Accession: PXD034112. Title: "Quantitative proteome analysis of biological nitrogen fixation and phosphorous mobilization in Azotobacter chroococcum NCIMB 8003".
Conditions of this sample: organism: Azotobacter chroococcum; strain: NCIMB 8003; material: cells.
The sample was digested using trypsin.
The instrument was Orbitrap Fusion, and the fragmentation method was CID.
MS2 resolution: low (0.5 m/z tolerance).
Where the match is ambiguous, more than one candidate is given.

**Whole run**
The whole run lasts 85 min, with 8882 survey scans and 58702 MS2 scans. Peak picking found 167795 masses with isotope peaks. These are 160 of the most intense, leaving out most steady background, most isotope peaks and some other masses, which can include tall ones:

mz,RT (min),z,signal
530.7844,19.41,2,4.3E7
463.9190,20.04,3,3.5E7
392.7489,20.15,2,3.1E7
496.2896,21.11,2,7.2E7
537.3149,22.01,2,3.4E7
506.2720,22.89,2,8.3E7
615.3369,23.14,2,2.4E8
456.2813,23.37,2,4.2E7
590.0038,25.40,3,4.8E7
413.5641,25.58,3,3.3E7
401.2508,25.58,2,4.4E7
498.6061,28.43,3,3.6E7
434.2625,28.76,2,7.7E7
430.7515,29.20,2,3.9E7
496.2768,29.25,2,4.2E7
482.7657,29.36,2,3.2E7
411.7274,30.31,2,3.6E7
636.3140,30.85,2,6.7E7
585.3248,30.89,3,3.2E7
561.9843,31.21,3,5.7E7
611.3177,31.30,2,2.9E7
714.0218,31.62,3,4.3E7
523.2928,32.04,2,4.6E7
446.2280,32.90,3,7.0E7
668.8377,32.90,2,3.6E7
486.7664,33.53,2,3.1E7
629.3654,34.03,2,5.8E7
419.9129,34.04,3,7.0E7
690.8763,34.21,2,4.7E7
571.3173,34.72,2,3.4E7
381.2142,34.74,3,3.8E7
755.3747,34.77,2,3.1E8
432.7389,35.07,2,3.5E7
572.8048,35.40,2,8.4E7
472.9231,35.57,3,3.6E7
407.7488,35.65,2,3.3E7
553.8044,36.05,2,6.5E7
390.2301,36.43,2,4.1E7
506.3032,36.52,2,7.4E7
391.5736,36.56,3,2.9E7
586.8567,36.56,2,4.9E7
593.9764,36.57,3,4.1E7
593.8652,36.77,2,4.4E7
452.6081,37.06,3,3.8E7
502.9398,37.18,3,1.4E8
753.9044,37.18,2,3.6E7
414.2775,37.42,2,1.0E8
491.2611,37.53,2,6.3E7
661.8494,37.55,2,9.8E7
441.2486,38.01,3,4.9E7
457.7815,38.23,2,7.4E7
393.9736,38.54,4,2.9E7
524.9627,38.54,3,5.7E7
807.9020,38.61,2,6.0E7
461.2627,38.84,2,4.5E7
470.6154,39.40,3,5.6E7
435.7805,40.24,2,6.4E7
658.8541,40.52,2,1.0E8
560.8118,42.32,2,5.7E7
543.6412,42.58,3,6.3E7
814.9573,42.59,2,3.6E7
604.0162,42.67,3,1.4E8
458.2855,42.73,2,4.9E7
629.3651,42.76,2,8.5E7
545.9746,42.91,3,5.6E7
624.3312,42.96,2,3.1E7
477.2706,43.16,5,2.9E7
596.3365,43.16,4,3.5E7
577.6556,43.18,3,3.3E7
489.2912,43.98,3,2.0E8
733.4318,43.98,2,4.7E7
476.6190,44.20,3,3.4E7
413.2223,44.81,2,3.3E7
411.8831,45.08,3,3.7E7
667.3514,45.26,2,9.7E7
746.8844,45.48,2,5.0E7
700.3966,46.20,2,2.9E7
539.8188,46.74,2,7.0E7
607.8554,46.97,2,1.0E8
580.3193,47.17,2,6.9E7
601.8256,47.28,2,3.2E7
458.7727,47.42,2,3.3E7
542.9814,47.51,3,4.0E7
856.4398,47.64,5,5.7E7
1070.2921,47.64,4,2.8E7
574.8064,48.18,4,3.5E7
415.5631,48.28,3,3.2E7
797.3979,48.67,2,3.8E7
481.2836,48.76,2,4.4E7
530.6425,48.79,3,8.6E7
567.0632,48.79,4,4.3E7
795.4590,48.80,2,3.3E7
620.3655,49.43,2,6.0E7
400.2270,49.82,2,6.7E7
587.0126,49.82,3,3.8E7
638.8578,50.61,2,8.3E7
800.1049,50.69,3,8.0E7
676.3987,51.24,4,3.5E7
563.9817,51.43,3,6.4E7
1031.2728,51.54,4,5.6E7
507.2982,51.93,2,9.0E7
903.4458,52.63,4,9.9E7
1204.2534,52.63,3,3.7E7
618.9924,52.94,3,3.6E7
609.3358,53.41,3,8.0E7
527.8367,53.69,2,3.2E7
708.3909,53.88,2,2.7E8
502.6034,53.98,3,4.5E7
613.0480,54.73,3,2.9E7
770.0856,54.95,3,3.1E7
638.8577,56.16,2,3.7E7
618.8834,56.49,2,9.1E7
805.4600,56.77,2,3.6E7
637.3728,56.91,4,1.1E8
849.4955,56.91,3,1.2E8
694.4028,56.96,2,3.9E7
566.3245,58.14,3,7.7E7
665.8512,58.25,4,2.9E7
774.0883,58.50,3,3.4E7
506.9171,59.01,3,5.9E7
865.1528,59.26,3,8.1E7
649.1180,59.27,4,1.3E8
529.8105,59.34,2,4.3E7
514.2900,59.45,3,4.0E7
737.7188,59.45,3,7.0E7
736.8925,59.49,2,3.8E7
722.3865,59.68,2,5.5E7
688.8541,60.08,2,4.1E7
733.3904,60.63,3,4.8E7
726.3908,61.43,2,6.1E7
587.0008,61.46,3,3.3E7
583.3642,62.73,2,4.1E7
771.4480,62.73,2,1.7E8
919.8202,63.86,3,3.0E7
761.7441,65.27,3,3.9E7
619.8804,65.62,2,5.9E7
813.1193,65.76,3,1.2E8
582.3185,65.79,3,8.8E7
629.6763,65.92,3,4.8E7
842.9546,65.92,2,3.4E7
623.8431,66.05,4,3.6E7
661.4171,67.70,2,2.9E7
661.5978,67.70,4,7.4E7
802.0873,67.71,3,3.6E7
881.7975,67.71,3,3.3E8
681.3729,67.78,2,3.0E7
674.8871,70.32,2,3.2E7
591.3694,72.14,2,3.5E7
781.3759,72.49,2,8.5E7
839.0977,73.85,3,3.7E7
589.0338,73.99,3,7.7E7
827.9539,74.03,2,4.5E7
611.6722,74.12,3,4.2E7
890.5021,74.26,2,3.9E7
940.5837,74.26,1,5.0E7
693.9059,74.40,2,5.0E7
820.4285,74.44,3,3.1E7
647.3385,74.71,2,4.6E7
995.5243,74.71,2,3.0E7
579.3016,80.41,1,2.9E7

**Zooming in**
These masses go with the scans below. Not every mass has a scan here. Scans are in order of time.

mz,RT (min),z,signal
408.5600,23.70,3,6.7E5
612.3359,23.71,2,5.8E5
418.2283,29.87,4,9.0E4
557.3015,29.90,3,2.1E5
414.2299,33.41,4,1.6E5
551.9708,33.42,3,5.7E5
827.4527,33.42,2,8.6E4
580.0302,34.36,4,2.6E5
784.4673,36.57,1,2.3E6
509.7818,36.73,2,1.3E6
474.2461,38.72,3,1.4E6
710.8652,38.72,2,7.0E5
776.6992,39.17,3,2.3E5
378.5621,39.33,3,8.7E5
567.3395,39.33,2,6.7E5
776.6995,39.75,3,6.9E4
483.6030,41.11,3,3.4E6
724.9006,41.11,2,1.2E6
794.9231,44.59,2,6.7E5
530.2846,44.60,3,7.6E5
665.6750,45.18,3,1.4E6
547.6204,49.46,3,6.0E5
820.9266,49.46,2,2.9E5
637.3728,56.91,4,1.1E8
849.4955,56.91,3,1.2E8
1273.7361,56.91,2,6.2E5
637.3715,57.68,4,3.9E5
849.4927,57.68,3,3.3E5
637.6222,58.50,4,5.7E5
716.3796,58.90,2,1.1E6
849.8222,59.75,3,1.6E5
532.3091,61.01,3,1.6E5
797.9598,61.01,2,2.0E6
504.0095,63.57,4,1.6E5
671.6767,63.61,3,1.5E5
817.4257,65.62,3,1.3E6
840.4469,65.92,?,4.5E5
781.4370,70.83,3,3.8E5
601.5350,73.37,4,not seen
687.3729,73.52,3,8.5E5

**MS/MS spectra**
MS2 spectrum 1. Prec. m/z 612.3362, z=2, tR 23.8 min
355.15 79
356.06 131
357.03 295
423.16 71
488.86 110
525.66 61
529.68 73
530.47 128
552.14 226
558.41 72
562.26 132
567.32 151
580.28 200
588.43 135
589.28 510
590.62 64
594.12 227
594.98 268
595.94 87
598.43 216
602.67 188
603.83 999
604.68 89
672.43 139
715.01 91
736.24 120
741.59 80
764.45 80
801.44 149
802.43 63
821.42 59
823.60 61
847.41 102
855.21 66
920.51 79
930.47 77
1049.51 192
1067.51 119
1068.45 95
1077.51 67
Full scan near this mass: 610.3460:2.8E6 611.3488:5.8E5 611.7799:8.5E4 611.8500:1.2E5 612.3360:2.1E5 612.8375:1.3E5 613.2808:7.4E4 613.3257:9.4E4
Suggested sequence: RHEELVGVER
Posterior probability: 99%
Next best: none found
Ions assigned: 552.14 [b4], 1049.51 [b9], 801.44 [y7], 672.43 [y6], 1067.51 [y9], 1068.45 [y9+i], 764.45 [b6], 920.51 [b8], 930.47 [y8], 423.16 [b3], 802.43 [y7+i], 821.42 [b7]

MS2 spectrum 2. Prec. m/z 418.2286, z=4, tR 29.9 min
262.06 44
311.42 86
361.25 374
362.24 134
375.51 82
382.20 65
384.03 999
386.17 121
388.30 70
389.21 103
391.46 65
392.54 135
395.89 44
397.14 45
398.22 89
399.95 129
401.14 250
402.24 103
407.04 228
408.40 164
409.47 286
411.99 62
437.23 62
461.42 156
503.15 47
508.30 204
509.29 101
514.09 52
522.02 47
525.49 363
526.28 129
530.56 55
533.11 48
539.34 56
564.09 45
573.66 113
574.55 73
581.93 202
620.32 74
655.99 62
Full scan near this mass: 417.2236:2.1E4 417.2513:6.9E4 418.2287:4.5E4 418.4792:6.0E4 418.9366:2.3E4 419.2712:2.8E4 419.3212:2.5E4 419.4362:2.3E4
Suggested sequence: LQHLKEGDQLM(ox)VSR
Posterior probability: 99%
Next best: none found
Ions assigned: 361.25 [y3], 525.49 [b9^2], 508.30 [y4], 581.93 [b10^2], 461.42 [y8^2 or b8^2], 375.51 [b6^2 or y6^2], 620.32 [b5], 262.06 [y2]

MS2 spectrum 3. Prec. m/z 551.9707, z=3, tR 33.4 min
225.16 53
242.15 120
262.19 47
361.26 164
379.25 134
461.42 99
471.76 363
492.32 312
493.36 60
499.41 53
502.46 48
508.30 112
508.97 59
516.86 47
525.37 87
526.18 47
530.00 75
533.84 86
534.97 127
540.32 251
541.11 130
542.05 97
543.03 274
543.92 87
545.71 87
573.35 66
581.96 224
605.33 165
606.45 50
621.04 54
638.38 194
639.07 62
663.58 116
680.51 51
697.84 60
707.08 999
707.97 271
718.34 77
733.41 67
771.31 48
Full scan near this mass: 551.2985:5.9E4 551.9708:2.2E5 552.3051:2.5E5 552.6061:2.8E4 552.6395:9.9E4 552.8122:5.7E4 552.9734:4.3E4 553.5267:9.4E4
Compared with scan 2, the neutral mass is about 16.00 Da lighter. The peaks in common include scan 2's b9^2, y2 and y3.
Suggested sequence: LQHLKEGDQLMVSR
Posterior probability: 99%
Next best: none found
Ions assigned: 707.08 [y12^2], 471.76 [y12^3], 492.32 [y4 or b4], 581.96 [y10^2 or b10^2], 638.38 [y11^2 or b11-H2O^2], 605.33 [y5], 361.26 [y3], 379.25 [b3], 242.15 [b2], 461.42 [b8^2], 525.37 [b9^2], 733.41 [y6], 225.16 [b2-NH3], 606.45 [y5+i], 262.19 [y2]

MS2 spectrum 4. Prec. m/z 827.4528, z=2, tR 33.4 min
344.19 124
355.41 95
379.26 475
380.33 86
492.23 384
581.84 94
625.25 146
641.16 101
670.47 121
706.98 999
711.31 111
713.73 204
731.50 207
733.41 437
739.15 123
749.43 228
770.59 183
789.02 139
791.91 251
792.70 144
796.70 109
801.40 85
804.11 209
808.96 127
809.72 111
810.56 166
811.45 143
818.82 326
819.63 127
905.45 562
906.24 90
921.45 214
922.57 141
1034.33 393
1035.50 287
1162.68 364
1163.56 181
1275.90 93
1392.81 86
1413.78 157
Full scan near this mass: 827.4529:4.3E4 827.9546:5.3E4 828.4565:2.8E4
Same neutral mass as scan 3, at another charge and at about the same time. Shared peaks include that scan's b3, y6 and y12^2.
Suggested sequence: LQHLKEGDQLMVSR
Posterior probability: 99%
Next best: none found
Ions assigned: 706.98 [y12^2], 905.45 [y8], 379.26 [b3], 733.41 [y6], 1034.33 [y9], 492.23 [y4], 1162.68 [y10], 818.82 [parent-H2O^2], 1035.50 [y9+i], 749.43 [b6], 921.45 [b8], 731.50 [b6-H2O], 1163.56 [y10+i], 922.57 [b8+i], 344.19 [y3-NH3], 581.84 [y10^2 or b10^2], 1392.81 [b12], 380.33 [b3+i]

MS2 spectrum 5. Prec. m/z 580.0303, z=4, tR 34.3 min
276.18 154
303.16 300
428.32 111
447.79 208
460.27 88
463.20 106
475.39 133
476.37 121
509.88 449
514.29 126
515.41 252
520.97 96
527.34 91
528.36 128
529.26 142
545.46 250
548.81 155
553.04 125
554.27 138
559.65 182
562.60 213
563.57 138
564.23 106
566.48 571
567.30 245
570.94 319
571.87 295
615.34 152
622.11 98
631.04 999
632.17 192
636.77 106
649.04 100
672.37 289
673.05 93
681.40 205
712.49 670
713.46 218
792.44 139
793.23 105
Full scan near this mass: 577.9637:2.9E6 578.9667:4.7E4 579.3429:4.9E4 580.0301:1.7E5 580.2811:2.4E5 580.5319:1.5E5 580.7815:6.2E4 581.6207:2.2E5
Suggested sequence: FKVTSGNC(cam)YEIYGHDKDQR
Posterior probability: 99%
Next best: none found
Ions assigned: 631.04 [y10^2], 712.49 [y11^2], 566.48 [y9^2], 509.88 [y8^2], 303.16 [y2], 447.79 [b8^2], 276.18 [b2], 529.26 [b9^2 or y4-NH3], 792.44 [y12^2], 428.32 [y7^2]

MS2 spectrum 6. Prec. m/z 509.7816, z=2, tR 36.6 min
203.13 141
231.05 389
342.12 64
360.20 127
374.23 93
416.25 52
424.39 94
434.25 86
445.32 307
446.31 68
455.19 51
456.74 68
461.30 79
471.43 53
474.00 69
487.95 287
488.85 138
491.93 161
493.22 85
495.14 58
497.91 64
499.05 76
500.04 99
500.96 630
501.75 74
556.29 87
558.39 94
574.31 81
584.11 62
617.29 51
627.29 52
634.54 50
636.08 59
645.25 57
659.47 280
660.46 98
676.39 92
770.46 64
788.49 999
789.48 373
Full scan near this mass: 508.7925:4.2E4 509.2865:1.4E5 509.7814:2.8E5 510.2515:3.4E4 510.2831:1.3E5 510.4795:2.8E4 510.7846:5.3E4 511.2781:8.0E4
Suggested sequence: TEETLANLK
Posterior probability: 99%
Next best: none found
Ions assigned: 788.49 [y7], 500.96 [parent-H2O^2], 231.05 [b2], 789.48 [y7+i], 445.32 [y4], 659.47 [y6], 203.13 [a2], 360.20 [b3], 660.46 [y6+i], 558.39 [y5], 374.23 [y3], 556.29 [b5-H2O], 574.31 [b5], 461.30 [b4], 446.31 [y4+i], 770.46 [y7-H2O], 342.12 [b3-H2O], 645.25 [b6], 627.29 [b6-H2O]

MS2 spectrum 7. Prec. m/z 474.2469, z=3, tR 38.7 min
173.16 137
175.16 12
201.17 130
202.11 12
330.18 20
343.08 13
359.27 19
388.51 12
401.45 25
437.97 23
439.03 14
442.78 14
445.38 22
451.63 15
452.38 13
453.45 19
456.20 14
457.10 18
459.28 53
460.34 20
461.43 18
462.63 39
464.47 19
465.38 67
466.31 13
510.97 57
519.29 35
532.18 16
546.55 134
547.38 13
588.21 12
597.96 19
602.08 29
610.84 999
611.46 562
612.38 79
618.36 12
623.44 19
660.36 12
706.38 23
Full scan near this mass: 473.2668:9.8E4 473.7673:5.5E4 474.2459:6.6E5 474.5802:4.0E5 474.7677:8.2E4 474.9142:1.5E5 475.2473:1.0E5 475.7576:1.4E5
Suggested sequence: TVEAMRDVC(cam)IAR
Posterior probability: 99%
Next best: none found
Ions assigned: 610.84 [y10^2], 173.16 [a2], 546.55 [y9^2], 201.17 [b2], 510.97 [y8^2], 519.29 [y4], 445.38 [y7^2]

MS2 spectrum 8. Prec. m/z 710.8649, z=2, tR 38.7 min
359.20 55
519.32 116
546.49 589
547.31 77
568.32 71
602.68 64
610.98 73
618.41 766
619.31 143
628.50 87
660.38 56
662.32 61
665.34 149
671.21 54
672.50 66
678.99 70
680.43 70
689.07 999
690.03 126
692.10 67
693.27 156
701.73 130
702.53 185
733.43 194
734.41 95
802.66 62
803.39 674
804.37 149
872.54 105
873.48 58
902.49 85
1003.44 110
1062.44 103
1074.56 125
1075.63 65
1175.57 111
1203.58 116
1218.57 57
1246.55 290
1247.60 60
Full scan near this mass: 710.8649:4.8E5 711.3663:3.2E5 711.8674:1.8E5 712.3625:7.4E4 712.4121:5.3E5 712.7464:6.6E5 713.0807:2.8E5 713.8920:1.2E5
The same neutral mass as scan 7, at another charge and at about the same time. Shared peaks include that scan's y4, y9^2 and y10^2.
Suggested sequence: TVEAMRDVC(cam)IAR
Posterior probability: 99%
Next best: none found
Ions assigned: 618.41 [y5], 803.39 [b7], 546.49 [y9^2], 1246.55 [b11], 733.43 [y6], 804.37 [b7+i], 619.31 [y5+i], 701.73 [parent-H2O^2], 1074.56 [y9-NH3], 519.32 [y4], 1203.58 [y10-NH3], 1175.57 [b10], 1003.44 [y8-NH3], 872.54 [y7-NH3], 1062.44 [b9], 734.41 [y6+i], 902.49 [b8], 610.98 [y10^2], 1075.63 [y9-NH3+i], 1247.60 [b11+i], 873.48 [y7-NH3+i], 1218.57 [a11], 359.20 [y3], 671.21 [b6-NH3]

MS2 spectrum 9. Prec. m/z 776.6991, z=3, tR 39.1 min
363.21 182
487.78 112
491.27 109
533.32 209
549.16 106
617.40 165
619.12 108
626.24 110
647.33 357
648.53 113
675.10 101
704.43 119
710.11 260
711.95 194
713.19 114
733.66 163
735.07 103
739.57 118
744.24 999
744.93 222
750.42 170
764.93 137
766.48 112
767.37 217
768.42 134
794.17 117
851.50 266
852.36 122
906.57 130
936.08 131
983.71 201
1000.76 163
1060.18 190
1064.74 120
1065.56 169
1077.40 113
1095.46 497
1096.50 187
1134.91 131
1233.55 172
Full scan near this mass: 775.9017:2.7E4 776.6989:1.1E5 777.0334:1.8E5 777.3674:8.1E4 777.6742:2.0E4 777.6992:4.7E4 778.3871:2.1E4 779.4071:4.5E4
Suggested sequence: SIQEYRDNAGVDEGM(ox)NGLSTR
Posterior probability: 99%
Next best: none found
Ions assigned: 1095.46 [y10], 647.33 [y6], 851.50 [y8], 533.32 [y5], 983.71 [b18^2], 1096.50 [y10+i], 363.21 [y3], 1233.55 [b11], 617.40 [b11^2 or y12-H2O^2], 1000.76 [y18^2], 936.08 [y17^2], 852.36 [y8+i], 1064.74 [y19^2], 739.57 [b13^2], 648.53 [y6+i], 626.24 [y12^2], 675.10 [b12^2]

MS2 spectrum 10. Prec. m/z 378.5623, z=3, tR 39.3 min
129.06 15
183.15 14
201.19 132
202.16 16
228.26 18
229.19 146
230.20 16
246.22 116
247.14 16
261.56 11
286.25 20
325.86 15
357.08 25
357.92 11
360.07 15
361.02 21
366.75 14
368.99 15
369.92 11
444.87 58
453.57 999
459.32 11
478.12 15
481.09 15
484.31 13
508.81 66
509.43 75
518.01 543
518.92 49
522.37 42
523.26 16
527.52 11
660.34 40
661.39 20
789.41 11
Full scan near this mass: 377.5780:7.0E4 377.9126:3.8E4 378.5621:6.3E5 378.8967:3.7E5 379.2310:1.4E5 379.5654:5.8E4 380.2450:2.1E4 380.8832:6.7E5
Suggested sequence: VEGVVKFEVK
Posterior probability: 99%
Next best: none found
Ions assigned: 453.57 [y8^2], 518.01 [y9^2], 229.19 [b2], 201.19 [a2], 246.22 [y2], 508.81 [y9-H2O^2], 522.37 [y4], 523.26 [y4+i]

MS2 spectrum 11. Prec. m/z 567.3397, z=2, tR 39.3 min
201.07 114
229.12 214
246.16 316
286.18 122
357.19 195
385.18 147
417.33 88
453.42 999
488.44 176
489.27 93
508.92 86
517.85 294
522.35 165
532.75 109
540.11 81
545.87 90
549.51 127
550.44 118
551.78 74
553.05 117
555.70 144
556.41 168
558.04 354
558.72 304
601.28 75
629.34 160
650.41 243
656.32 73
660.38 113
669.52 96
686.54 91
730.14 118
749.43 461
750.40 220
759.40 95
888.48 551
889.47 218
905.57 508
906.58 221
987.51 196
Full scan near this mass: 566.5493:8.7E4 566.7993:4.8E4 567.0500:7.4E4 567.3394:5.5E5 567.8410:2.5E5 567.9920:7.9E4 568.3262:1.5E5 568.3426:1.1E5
Same neutral mass as scan 10, in a different charge state and at about the same time. Recurring here: that scan's b2, y2, y4, y8^2 and y9^2.
Suggested sequence: VEGVVKFEVK
Posterior probability: 99%
Next best: none found
Ions assigned: 453.42 [y8^2], 888.48 [b8], 905.57 [y8], 749.43 [y6], 558.04 [parent-H2O^2], 246.16 [y2], 517.85 [y9^2], 650.41 [y5], 906.58 [y8+i], 750.40 [y6+i], 889.47 [b8+i], 229.12 [b2], 987.51 [b9], 357.19 [a4 or y3-H2O], 522.35 [y4], 385.18 [b4], 286.18 [b3], 201.07 [a2], 759.40 [b7], 508.92 [y9-H2O^2]

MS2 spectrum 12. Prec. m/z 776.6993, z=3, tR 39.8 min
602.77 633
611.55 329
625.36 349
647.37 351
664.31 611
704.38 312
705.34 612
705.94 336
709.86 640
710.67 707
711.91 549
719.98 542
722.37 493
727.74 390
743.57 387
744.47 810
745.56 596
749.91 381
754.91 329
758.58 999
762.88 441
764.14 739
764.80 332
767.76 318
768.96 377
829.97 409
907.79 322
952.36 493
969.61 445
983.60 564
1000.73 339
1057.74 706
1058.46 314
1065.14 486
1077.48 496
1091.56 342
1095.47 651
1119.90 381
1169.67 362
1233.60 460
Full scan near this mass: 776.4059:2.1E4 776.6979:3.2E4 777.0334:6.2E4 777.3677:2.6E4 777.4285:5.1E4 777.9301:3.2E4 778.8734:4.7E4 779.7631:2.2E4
Same precursor as scan 9. Shared peaks include scan 9's b11, b18^2, y6, y10 and y18^2.
Suggested sequence: SIQEYRDNAGVDEGM(ox)NGLSTR
Posterior probability: 90%
Next best: none found
Ions assigned: 1095.47 [y10], 983.60 [b18^2], 1077.48 [b9 or b20^2], 1233.60 [b11], 647.37 [y6], 1000.73 [y18^2], 767.76 [b14^2]

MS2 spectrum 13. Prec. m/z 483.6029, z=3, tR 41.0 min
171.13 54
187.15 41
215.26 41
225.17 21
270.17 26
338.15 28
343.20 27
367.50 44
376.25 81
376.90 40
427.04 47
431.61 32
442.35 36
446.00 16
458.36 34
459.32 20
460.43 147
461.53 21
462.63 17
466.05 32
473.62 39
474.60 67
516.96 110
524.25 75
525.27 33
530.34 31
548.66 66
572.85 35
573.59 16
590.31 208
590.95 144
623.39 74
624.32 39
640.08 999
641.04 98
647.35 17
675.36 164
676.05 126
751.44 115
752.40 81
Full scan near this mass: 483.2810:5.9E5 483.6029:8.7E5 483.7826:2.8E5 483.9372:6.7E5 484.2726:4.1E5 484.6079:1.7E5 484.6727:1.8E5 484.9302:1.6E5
Suggested sequence: VAVFLGSKDEVER
Posterior probability: 99%
Next best: none found
Ions assigned: 640.08 [y11^2], 590.31 [y10^2], 675.36 [y12^2], 460.43 [y8^2], 516.96 [y9^2], 171.13 [b2], 530.34 [b5], 270.17 [b3], 647.35 [y5]

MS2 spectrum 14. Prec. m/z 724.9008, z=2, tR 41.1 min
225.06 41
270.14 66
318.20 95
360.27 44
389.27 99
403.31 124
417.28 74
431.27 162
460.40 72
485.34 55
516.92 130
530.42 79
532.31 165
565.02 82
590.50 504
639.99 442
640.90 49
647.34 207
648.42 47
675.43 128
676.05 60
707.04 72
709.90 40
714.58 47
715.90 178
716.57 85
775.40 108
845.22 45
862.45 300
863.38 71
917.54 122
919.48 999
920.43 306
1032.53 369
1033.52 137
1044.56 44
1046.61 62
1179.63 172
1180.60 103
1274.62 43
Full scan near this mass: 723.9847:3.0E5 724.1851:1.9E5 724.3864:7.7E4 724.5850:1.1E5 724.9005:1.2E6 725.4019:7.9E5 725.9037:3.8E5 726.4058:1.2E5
Same neutral mass as scan 13, at another charge and at about the same time. The peaks in common include that scan's b3, b5, y5, y8^2, y9^2, y10^2, y11^2 and y12^2.
Suggested sequence: VAVFLGSKDEVER
Posterior probability: 99%
Next best: none found
Ions assigned: 919.48 [y8], 590.50 [y10^2], 639.99 [y11^2], 1032.53 [y9], 920.43 [y8+i], 862.45 [y7], 647.34 [y5], 715.90 [parent-H2O^2], 1179.63 [y10], 532.31 [y4], 1033.52 [y9+i], 516.92 [y9^2], 675.43 [y12^2], 403.31 [y3], 917.54 [b9], 775.40 [y6], 1180.60 [y10+i], 389.27 [a4], 530.42 [b5], 417.28 [b4], 460.40 [y8^2], 863.38 [y7+i], 270.14 [b3], 1046.61 [b10], 648.42 [y5+i], 1274.62 [b12]

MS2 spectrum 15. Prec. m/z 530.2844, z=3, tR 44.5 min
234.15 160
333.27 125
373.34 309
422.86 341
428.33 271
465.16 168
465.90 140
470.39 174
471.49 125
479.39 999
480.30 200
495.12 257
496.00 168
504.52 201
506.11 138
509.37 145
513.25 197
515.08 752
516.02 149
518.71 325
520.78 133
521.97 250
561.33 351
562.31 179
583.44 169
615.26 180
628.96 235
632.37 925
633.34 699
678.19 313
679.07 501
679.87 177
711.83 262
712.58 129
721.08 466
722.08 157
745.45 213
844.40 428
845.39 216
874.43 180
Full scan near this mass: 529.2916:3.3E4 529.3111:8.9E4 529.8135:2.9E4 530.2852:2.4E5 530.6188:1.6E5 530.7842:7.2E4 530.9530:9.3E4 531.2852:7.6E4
Suggested sequence: NRVTDEEIAEVVSK
Posterior probability: 99%
Next best: none found
Ions assigned: 479.39 [b8^2], 632.37 [y6], 515.08 [b9^2], 844.40 [b7], 561.33 [y5], 422.86 [b7^2], 678.19 [b12^2], 373.34 [y7^2], 628.96 [b11^2], 845.39 [b7+i], 745.45 [y7], 874.43 [y8], 470.39 [b8-H2O^2], 234.15 [y2], 333.27 [y3]

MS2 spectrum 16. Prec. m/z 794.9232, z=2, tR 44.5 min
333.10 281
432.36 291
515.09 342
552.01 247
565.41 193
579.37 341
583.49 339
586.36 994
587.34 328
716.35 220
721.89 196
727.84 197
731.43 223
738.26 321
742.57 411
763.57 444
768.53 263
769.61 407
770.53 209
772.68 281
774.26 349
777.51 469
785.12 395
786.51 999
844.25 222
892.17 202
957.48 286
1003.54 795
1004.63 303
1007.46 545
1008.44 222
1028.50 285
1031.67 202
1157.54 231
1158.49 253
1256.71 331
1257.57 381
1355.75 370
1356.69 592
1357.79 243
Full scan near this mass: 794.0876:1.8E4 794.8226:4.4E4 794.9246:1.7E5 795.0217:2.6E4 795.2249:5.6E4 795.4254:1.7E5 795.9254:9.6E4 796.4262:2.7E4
Suggested sequence: NRVTDEEIAEVVSK
Posterior probability: 99%
Next best: none found
Ions assigned: 586.36 [b5], 1003.54 [y9], 1355.75 [b12], 515.09 [b9^2], 579.37 [b10^2], 1256.71 [b11], 587.34 [b5+i], 738.26 [y13^2], 1004.63 [y9+i], 432.36 [y4], 957.48 [b8], 1028.50 [b9], 333.10 [y3], 1157.54 [b10], 721.89 [b13^2]

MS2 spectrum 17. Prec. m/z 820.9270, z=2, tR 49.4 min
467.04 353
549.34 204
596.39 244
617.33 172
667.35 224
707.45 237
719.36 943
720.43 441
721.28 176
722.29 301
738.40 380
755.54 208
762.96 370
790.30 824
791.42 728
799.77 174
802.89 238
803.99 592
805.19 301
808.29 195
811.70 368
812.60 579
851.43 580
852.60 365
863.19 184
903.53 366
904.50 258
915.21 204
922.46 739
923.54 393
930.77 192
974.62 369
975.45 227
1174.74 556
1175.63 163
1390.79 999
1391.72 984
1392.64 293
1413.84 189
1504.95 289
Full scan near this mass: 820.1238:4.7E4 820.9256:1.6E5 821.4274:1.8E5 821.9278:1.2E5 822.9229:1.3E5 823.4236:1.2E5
Suggested sequence: HITDEAALAGLTDSAR
Posterior probability: 99%
Next best: none found
Ions assigned: 1390.79 [y14], 1391.72 [y14+i], 719.36 [y7], 790.30 [y8], 922.46 [b9], 851.43 [b8], 1174.74 [y12], 720.43 [y7+i], 923.54 [b9+i], 738.40 [b7], 974.62 [y10], 811.70 [parent-H2O^2], 903.53 [y9], 852.60 [b8+i], 467.04 [b4], 596.39 [b5], 975.45 [y10+i], 667.35 [b6], 549.34 [y5]

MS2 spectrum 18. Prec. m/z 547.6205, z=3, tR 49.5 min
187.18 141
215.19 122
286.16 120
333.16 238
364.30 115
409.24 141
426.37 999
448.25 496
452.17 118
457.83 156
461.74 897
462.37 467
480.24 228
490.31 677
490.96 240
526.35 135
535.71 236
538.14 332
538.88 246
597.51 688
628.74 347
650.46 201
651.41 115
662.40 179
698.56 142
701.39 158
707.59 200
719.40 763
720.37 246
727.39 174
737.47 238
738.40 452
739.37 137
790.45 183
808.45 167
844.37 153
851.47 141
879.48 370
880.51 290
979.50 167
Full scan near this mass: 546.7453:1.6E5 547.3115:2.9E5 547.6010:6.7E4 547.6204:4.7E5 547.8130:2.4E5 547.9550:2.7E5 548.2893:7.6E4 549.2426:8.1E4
Same neutral mass as scan 17, at another charge and at about the same time. Recurring here: scan 17's b7, b8, y7 and y8.
Suggested sequence: HITDEAALAGLTDSAR
Posterior probability: 90%
Next best: none found
Ions assigned: 426.37 [b8^2], 461.74 [b9^2], 719.40 [y7], 597.51 [b12^2], 490.31 [b10^2], 448.25 [y4], 738.40 [b7], 333.16 [y3], 790.45 [y8], 662.40 [y6], 979.50 [b10], 701.39 [y7-H2O], 698.56 [b14^2], 851.47 [b8], 739.37 [b7+i], 452.17 [y9^2]

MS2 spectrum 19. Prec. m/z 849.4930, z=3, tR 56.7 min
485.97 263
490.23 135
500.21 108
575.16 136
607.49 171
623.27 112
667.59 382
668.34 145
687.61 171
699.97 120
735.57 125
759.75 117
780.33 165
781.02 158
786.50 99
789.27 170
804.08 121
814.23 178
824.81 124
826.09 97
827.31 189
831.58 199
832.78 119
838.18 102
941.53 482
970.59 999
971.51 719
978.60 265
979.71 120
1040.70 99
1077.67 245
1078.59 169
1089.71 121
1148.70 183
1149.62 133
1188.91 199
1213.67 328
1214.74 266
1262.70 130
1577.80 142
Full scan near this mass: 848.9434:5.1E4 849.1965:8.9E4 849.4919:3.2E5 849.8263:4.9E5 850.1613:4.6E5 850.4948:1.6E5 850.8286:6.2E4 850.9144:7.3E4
Suggested sequence: AVEAPLRQIVANAGGEPSVVVDKVK
Posterior probability: 90%
Next best: none found
Ions assigned: 970.59 [y9], 971.51 [y9+i], 667.59 [b13^2], 1213.67 [y12], 1214.74 [y12+i], 978.60 [b9], 485.97 [y9^2], 1077.67 [b10], 1188.91 [y23^2], 1148.70 [b11], 607.49 [y12^2], 789.27 [b16^2], 1078.59 [b10+i], 575.16 [b11^2], 1149.62 [b11+i], 1262.70 [b12], 735.57 [y15^2], 699.97 [y14^2], 979.71 [b9+i], 786.50 [y7], 826.09 [y24^3]

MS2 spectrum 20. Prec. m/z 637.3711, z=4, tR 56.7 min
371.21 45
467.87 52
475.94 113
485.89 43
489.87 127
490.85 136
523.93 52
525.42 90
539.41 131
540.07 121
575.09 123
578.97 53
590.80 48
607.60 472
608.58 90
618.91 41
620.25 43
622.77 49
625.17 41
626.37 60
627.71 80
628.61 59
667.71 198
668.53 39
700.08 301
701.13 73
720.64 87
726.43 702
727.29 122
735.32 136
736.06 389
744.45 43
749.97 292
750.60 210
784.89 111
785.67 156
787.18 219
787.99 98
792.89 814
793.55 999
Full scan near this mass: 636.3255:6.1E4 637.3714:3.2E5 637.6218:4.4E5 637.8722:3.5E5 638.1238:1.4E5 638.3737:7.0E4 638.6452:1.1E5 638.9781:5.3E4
Same neutral mass as scan 19, at another charge and at about the same time. Shared peaks include that scan's b11^2, b13^2, y9^2, y12^2, y14^2 and y15^2.
Suggested sequence: AVEAPLRQIVANAGGEPSVVVDKVK
Posterior probability: 90%
Next best: none found
Ions assigned: 792.89 [y23^3], 726.43 [y21^3 or y15-H2O^2], 607.60 [y12^2], 700.08 [y14^2], 749.97 [y22^3], 667.71 [b13^2], 490.85 [y15^3], 735.32 [y15^2], 539.41 [b10^2], 489.87 [b9^2], 575.09 [b11^2], 784.89 [y16^2], 578.97 [y11^2], 371.21 [b4], 485.89 [y9^2]

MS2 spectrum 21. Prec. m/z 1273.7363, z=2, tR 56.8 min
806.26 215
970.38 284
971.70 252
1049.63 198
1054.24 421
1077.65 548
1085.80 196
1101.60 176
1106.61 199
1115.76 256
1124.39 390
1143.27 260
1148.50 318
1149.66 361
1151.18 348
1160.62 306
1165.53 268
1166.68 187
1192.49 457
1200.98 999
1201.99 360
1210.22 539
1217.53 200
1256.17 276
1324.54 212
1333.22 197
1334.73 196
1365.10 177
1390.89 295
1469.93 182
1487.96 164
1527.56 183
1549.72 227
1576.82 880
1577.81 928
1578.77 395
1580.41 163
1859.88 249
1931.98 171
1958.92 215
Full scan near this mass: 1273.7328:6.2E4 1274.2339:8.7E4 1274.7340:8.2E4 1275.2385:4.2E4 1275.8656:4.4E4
Same neutral mass as scan 19, at another charge and at about the same time. Recurring here: that scan's b10, b11 and y9.
Suggested sequence: AVEAPLRQIVANAGGEPSVVVDKVK
Posterior probability: 90%
Next best: none found
Ions assigned: 1577.81 [b16+i], 1576.82 [b16], 1077.65 [b10], 1124.39 [y22^2], 1151.18 [b23^2], 1148.50 [b11], 1390.89 [b14], 970.38 [y9], 1859.88 [b19], 1958.92 [b20], 1049.63 [a10], 1469.93 [y15]

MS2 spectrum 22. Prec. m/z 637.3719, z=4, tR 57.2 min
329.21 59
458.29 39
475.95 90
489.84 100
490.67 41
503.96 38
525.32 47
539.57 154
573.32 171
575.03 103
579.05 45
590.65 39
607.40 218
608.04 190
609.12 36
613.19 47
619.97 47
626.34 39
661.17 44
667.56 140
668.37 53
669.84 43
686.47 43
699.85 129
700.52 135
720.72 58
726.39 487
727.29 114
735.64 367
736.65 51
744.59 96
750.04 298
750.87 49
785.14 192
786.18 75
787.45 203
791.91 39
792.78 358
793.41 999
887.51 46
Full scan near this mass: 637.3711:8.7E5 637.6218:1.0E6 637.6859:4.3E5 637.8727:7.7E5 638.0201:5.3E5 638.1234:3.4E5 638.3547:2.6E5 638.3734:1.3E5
The same neutral mass as scan 19, in a different charge state. The peaks in common include scan 19's b11^2, b13^2, y12^2, y14^2 and y15^2.
Suggested sequence: AVEAPLRQIVANAGGEPSVVVDKVK
Posterior probability: 90%
Next best: none found
Ions assigned: 726.39 [y21^3], 735.64 [y15^2], 792.78 [y23^3], 750.04 [y22^3], 607.40 [y12^2], 785.14 [y16^2], 539.57 [b10^2], 667.56 [b13^2], 699.85 [y14^2], 575.03 [b11^2], 489.84 [b9^2], 579.05 [y11^2]

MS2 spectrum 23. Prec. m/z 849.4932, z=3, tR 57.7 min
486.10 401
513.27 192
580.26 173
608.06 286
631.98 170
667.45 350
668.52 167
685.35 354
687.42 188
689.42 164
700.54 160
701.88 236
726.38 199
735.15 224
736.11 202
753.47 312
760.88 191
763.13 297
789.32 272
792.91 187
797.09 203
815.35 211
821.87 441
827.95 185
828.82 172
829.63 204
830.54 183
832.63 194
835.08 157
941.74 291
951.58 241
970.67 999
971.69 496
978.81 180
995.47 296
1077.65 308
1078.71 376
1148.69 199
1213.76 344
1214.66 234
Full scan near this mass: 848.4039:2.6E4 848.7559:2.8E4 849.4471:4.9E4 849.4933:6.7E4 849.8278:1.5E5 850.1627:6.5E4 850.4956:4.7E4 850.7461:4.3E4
Same neutral mass as scan 21, at another charge. Recurring here: that scan's b10, b11 and y9.
Suggested sequence: AVEAPLRQIVANAGGEPSVVVDKVK
Posterior probability: 90%
Next best: none found
Ions assigned: 970.67 [y9], 971.69 [y9+i], 486.10 [y9^2], 667.45 [b13^2], 1213.76 [y12], 1077.65 [b10], 789.32 [b16^2], 1214.66 [y12+i], 1148.69 [b11], 726.38 [y21^3 or y15-H2O^2], 832.63 [y17-H2O^2], 687.42 [y6], 978.81 [b9], 631.98 [b12^2]

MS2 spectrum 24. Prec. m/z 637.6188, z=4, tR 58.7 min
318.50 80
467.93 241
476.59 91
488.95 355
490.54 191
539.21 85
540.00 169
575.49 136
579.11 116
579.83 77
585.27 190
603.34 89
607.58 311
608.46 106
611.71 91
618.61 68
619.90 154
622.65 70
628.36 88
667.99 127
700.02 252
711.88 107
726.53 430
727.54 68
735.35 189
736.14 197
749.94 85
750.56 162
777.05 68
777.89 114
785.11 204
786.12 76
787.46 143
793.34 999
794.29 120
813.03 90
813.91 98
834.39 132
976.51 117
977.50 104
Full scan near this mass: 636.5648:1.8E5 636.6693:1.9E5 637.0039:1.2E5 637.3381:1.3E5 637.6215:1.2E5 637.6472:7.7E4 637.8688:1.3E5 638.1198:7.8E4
Relative to scan 22, the neutral mass is about 0.99 Da heavier. The peaks in common include that scan's b10^2, b11^2, b13^2, y11^2, y12^2, y14^2, y15^2 and y16^2.
Suggested sequence: AVEAPLRQ(deam)IVANAGGEPSVVVDKVK
Posterior probability: 75%
Next best: none found
Ions assigned: 793.34 [y23^3], 726.53 [y21^3 or y15-H2O^2], 488.95 [y4], 607.58 [y12^2], 700.02 [y14^2], 785.11 [y16^2], 735.35 [y15^2], 540.00 [b10^2], 575.49 [b11^2], 667.99 [b13^2], 579.11 [y11^2]

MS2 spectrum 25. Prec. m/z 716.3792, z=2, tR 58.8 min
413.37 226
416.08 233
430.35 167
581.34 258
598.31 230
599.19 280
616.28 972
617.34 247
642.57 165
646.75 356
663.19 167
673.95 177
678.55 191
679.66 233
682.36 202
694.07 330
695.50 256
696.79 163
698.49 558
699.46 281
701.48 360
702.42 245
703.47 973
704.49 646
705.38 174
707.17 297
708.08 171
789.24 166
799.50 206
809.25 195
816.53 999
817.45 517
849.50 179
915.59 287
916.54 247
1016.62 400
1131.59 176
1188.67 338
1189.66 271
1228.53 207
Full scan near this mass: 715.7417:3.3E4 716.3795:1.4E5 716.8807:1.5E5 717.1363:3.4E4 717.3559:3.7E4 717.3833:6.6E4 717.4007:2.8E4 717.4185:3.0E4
Suggested sequence: NEGDTVLSGELLGK
Posterior probability: 99%
Next best: none found
Ions assigned: 816.53 [y8], 703.47 [y7], 616.28 [b6], 817.45 [y8+i], 1016.62 [y10], 1188.67 [y12], 915.59 [y9], 599.19 [b6-NH3], 1189.66 [y12+i], 617.34 [b6+i], 416.08 [b4], 598.31 [b6-H2O], 413.37 [y4-NH3], 1228.53 [b12], 799.50 [y8-NH3], 1131.59 [y11], 430.35 [y4]

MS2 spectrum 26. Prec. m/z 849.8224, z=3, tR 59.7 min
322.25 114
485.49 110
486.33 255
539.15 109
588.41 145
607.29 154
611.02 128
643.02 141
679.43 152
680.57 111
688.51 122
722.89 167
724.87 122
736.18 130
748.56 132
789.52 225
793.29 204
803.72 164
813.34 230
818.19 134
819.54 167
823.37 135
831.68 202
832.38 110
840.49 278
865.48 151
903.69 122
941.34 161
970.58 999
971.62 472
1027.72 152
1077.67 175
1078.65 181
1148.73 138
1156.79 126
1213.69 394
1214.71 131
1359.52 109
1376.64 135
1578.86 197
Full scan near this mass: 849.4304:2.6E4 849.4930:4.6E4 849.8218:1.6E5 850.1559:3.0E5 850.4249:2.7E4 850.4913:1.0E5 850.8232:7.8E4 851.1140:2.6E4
Against scan 21, the neutral mass is about 0.99 Da heavier. The peaks in common include that scan's b10, b11 and y9.
Suggested sequence: AVEAPLRQIVAN(deam)AGGEPSVVVDKVK
Posterior probability: 80%
Next best: none found
Ions assigned: 970.58 [y9], 971.62 [y9+i], 1213.69 [y12], 789.52 [b16^2], 793.29 [y23^3], 1078.65 [b22-H2O^2], 1077.67 [b10], 607.29 [y12^2], 865.48 [b8], 588.41 [y5], 643.02 [y13^2], 1148.73 [b11], 1214.71 [y12+i], 736.18 [y15^2], 1156.79 [y11], 724.87 [b15^2]

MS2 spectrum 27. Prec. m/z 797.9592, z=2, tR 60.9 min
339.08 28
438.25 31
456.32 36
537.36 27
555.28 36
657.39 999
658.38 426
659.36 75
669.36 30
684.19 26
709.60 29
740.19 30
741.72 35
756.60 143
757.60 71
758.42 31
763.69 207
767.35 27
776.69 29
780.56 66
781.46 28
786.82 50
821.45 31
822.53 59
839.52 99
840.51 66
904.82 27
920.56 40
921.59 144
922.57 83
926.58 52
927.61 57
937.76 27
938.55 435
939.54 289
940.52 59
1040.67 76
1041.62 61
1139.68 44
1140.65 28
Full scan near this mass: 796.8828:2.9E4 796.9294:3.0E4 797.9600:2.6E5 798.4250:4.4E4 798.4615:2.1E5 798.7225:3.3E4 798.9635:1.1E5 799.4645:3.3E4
Suggested sequence: EVQVVNGLVPGNLTR
Posterior probability: 90%
Next best: none found
Ions assigned: 657.39 [y6], 938.55 [b9], 658.38 [y6+i], 939.54 [b9+i], 921.59 [b9-NH3], 756.60 [y7], 839.52 [b8], 922.57 [b9-NH3+i], 1040.67 [y10], 757.60 [y7+i], 840.51 [b8+i], 1041.62 [y10+i], 822.53 [b8-NH3], 926.58 [y9], 1139.68 [y11], 920.56 [b9-H2O], 555.28 [b5], 456.32 [b4], 821.45 [b8-H2O], 438.25 [b4-H2O], 669.36 [b6], 1140.65 [y11+i], 537.36 [b5-H2O]

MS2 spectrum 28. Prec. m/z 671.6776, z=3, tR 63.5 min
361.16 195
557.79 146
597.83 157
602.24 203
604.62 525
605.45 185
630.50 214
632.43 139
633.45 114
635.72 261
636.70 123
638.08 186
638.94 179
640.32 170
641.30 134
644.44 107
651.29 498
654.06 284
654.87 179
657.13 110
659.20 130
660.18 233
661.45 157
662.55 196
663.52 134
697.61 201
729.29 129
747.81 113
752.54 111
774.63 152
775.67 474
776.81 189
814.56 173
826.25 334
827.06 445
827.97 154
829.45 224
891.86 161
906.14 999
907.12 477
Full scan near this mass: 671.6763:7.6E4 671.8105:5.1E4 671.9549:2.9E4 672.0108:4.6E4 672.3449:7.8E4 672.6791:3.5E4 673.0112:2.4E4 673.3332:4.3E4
Suggested sequence: TTC(cam)TGVEMFRKLLDEGR
Posterior probability: 90%
Next best: none found
Ions assigned: 906.14 [y15^2], 604.62 [y15^3], 775.67 [y13^2], 827.06 [b14^2], 826.25 [y14^2], 602.24 [b6-H2O], 697.61 [y11^2], 361.16 [y3]

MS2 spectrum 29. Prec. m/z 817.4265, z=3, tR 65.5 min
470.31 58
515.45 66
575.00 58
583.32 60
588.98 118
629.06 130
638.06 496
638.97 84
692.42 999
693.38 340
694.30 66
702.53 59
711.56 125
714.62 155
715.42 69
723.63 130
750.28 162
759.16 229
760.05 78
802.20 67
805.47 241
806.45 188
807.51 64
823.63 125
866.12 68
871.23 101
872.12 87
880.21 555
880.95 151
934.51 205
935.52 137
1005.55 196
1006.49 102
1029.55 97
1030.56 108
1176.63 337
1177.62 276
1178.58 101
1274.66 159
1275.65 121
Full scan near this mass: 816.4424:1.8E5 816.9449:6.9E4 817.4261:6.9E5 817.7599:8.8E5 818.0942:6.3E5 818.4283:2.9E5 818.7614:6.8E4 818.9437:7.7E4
Suggested sequence: STESRLQNLFPTAAEIPEQYR
Posterior probability: 90%
Next best: none found
Ions assigned: 692.42 [y5], 880.21 [b16^2], 638.06 [y11^2], 693.38 [y5+i], 1176.63 [b10], 805.47 [y6], 759.16 [b14^2 or y13-H2O^2], 934.51 [y7], 1005.55 [y8], 1274.66 [y11], 714.62 [b13-H2O^2], 935.52 [y7+i], 723.63 [b13^2], 711.56 [y12^2], 823.63 [b15^2], 1275.65 [y11+i], 588.98 [b10^2], 1006.49 [y8+i], 871.23 [b16-H2O^2], 1029.55 [b9], 515.45 [b9^2], 702.53 [y12-H2O^2]

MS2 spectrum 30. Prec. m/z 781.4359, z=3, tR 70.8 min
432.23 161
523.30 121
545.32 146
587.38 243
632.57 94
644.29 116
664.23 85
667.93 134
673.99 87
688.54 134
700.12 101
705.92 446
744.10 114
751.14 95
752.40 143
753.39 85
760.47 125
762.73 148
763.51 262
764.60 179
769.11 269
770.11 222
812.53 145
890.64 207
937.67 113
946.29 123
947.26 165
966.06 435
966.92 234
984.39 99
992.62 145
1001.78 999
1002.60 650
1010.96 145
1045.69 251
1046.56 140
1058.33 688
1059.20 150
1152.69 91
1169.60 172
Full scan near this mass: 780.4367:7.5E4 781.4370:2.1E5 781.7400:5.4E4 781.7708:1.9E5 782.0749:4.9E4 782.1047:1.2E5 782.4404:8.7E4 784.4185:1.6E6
Suggested sequence: NLIGAEQLQAMKPGAFLINTGR
Posterior probability: 90%
Next best: none found
Ions assigned: 1001.78 [y19^2], 1058.33 [y20^2], 705.92 [y20^3], 1045.69 [y10], 587.38 [y11^2], 1169.60 [b11], 752.40 [y14^2], 1046.56 [y10+i], 688.54 [y13^2], 523.30 [y10^2], 937.67 [y17^2]

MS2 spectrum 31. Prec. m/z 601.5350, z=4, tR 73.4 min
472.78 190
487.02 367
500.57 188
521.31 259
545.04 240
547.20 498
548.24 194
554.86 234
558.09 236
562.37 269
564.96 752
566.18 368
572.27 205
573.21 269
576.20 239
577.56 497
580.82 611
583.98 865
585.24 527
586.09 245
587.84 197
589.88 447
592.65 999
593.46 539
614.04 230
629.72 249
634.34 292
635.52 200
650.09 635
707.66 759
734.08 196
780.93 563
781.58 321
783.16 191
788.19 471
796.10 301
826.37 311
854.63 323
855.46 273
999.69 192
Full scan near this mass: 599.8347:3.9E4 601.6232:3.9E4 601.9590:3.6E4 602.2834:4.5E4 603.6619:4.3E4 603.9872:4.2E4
Suggested sequence: QALDHMFFDGLEDAYFDRGR
Posterior probability: 65%
Next best: none found
Ions assigned: 707.66 [y12^2], 650.09 [y11^2 or y5], 780.93 [y13^2], 854.63 [y14^2], 796.10 [b14^2], 999.69 [b17-H2O^2 or y8]

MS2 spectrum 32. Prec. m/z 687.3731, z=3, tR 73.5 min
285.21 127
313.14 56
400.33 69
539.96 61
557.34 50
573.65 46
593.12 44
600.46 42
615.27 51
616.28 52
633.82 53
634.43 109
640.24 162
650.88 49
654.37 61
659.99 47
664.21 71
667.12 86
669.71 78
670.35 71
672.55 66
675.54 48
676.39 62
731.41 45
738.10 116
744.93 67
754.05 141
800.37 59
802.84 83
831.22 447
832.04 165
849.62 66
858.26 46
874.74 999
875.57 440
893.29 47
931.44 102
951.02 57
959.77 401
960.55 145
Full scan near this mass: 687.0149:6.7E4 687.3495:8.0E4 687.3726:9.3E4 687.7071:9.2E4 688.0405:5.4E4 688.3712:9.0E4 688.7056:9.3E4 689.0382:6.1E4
Suggested sequence: AAGLSGEVEQQLFDALQRK
Posterior probability: 90%
Next best: none found
Ions assigned: 874.74 [y15^2], 831.22 [y14^2], 959.77 [y17^2], 640.24 [y17^3], 285.21 [y2-H2O or a4], 738.10 [y12^2], 931.44 [y16^2], 802.84 [y13^2], 400.33 [b5], 313.14 [b4]

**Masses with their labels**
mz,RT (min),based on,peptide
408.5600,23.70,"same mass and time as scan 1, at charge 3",RHEELVGVER
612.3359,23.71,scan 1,RHEELVGVER
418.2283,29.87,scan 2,LQHLKEGDQLM(ox)VSR
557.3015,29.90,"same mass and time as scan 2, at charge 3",LQHLKEGDQLM(ox)VSR
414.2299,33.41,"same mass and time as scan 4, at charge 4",LQHLKEGDQLMVSR
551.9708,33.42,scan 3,LQHLKEGDQLMVSR
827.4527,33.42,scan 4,LQHLKEGDQLMVSR
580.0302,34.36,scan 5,FKVTSGNC(cam)YEIYGHDKDQR
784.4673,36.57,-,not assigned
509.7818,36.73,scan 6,TEETLANLK
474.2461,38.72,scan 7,TVEAMRDVC(cam)IAR
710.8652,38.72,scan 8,TVEAMRDVC(cam)IAR
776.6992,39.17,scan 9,SIQEYRDNAGVDEGM(ox)NGLSTR
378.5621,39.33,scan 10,VEGVVKFEVK
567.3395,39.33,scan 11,VEGVVKFEVK
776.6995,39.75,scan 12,SIQEYRDNAGVDEGM(ox)NGLSTR
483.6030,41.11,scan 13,VAVFLGSKDEVER
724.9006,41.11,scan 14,VAVFLGSKDEVER
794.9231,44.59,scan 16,NRVTDEEIAEVVSK
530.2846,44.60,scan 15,NRVTDEEIAEVVSK
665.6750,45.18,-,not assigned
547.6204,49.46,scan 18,HITDEAALAGLTDSAR
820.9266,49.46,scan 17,HITDEAALAGLTDSAR
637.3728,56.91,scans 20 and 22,AVEAPLRQIVANAGGEPSVVVDKVK
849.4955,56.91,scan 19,AVEAPLRQIVANAGGEPSVVVDKVK
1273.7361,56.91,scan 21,AVEAPLRQIVANAGGEPSVVVDKVK
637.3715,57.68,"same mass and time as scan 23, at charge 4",AVEAPLRQIVANAGGEPSVVVDKVK
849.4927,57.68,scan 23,AVEAPLRQIVANAGGEPSVVVDKVK
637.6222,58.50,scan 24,AVEAPLRQ(deam)IVANAGGEPSVVVDKVK (uncertain)
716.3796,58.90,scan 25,NEGDTVLSGELLGK
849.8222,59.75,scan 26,AVEAPLRQIVAN(deam)AGGEPSVVVDKVK (uncertain)
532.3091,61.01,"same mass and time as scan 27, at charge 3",EVQVVNGLVPGNLTR
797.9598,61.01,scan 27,EVQVVNGLVPGNLTR
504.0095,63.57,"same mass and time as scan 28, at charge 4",TTC(cam)TGVEMFRKLLDEGR
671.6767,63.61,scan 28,TTC(cam)TGVEMFRKLLDEGR
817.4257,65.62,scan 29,STESRLQNLFPTAAEIPEQYR
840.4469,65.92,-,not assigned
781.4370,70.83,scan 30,NLIGAEQLQAMKPGAFLINTGR
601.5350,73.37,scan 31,QALDHMFFDGLEDAYFDRGR (uncertain)
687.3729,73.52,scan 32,AAGLSGEVEQQLFDALQRK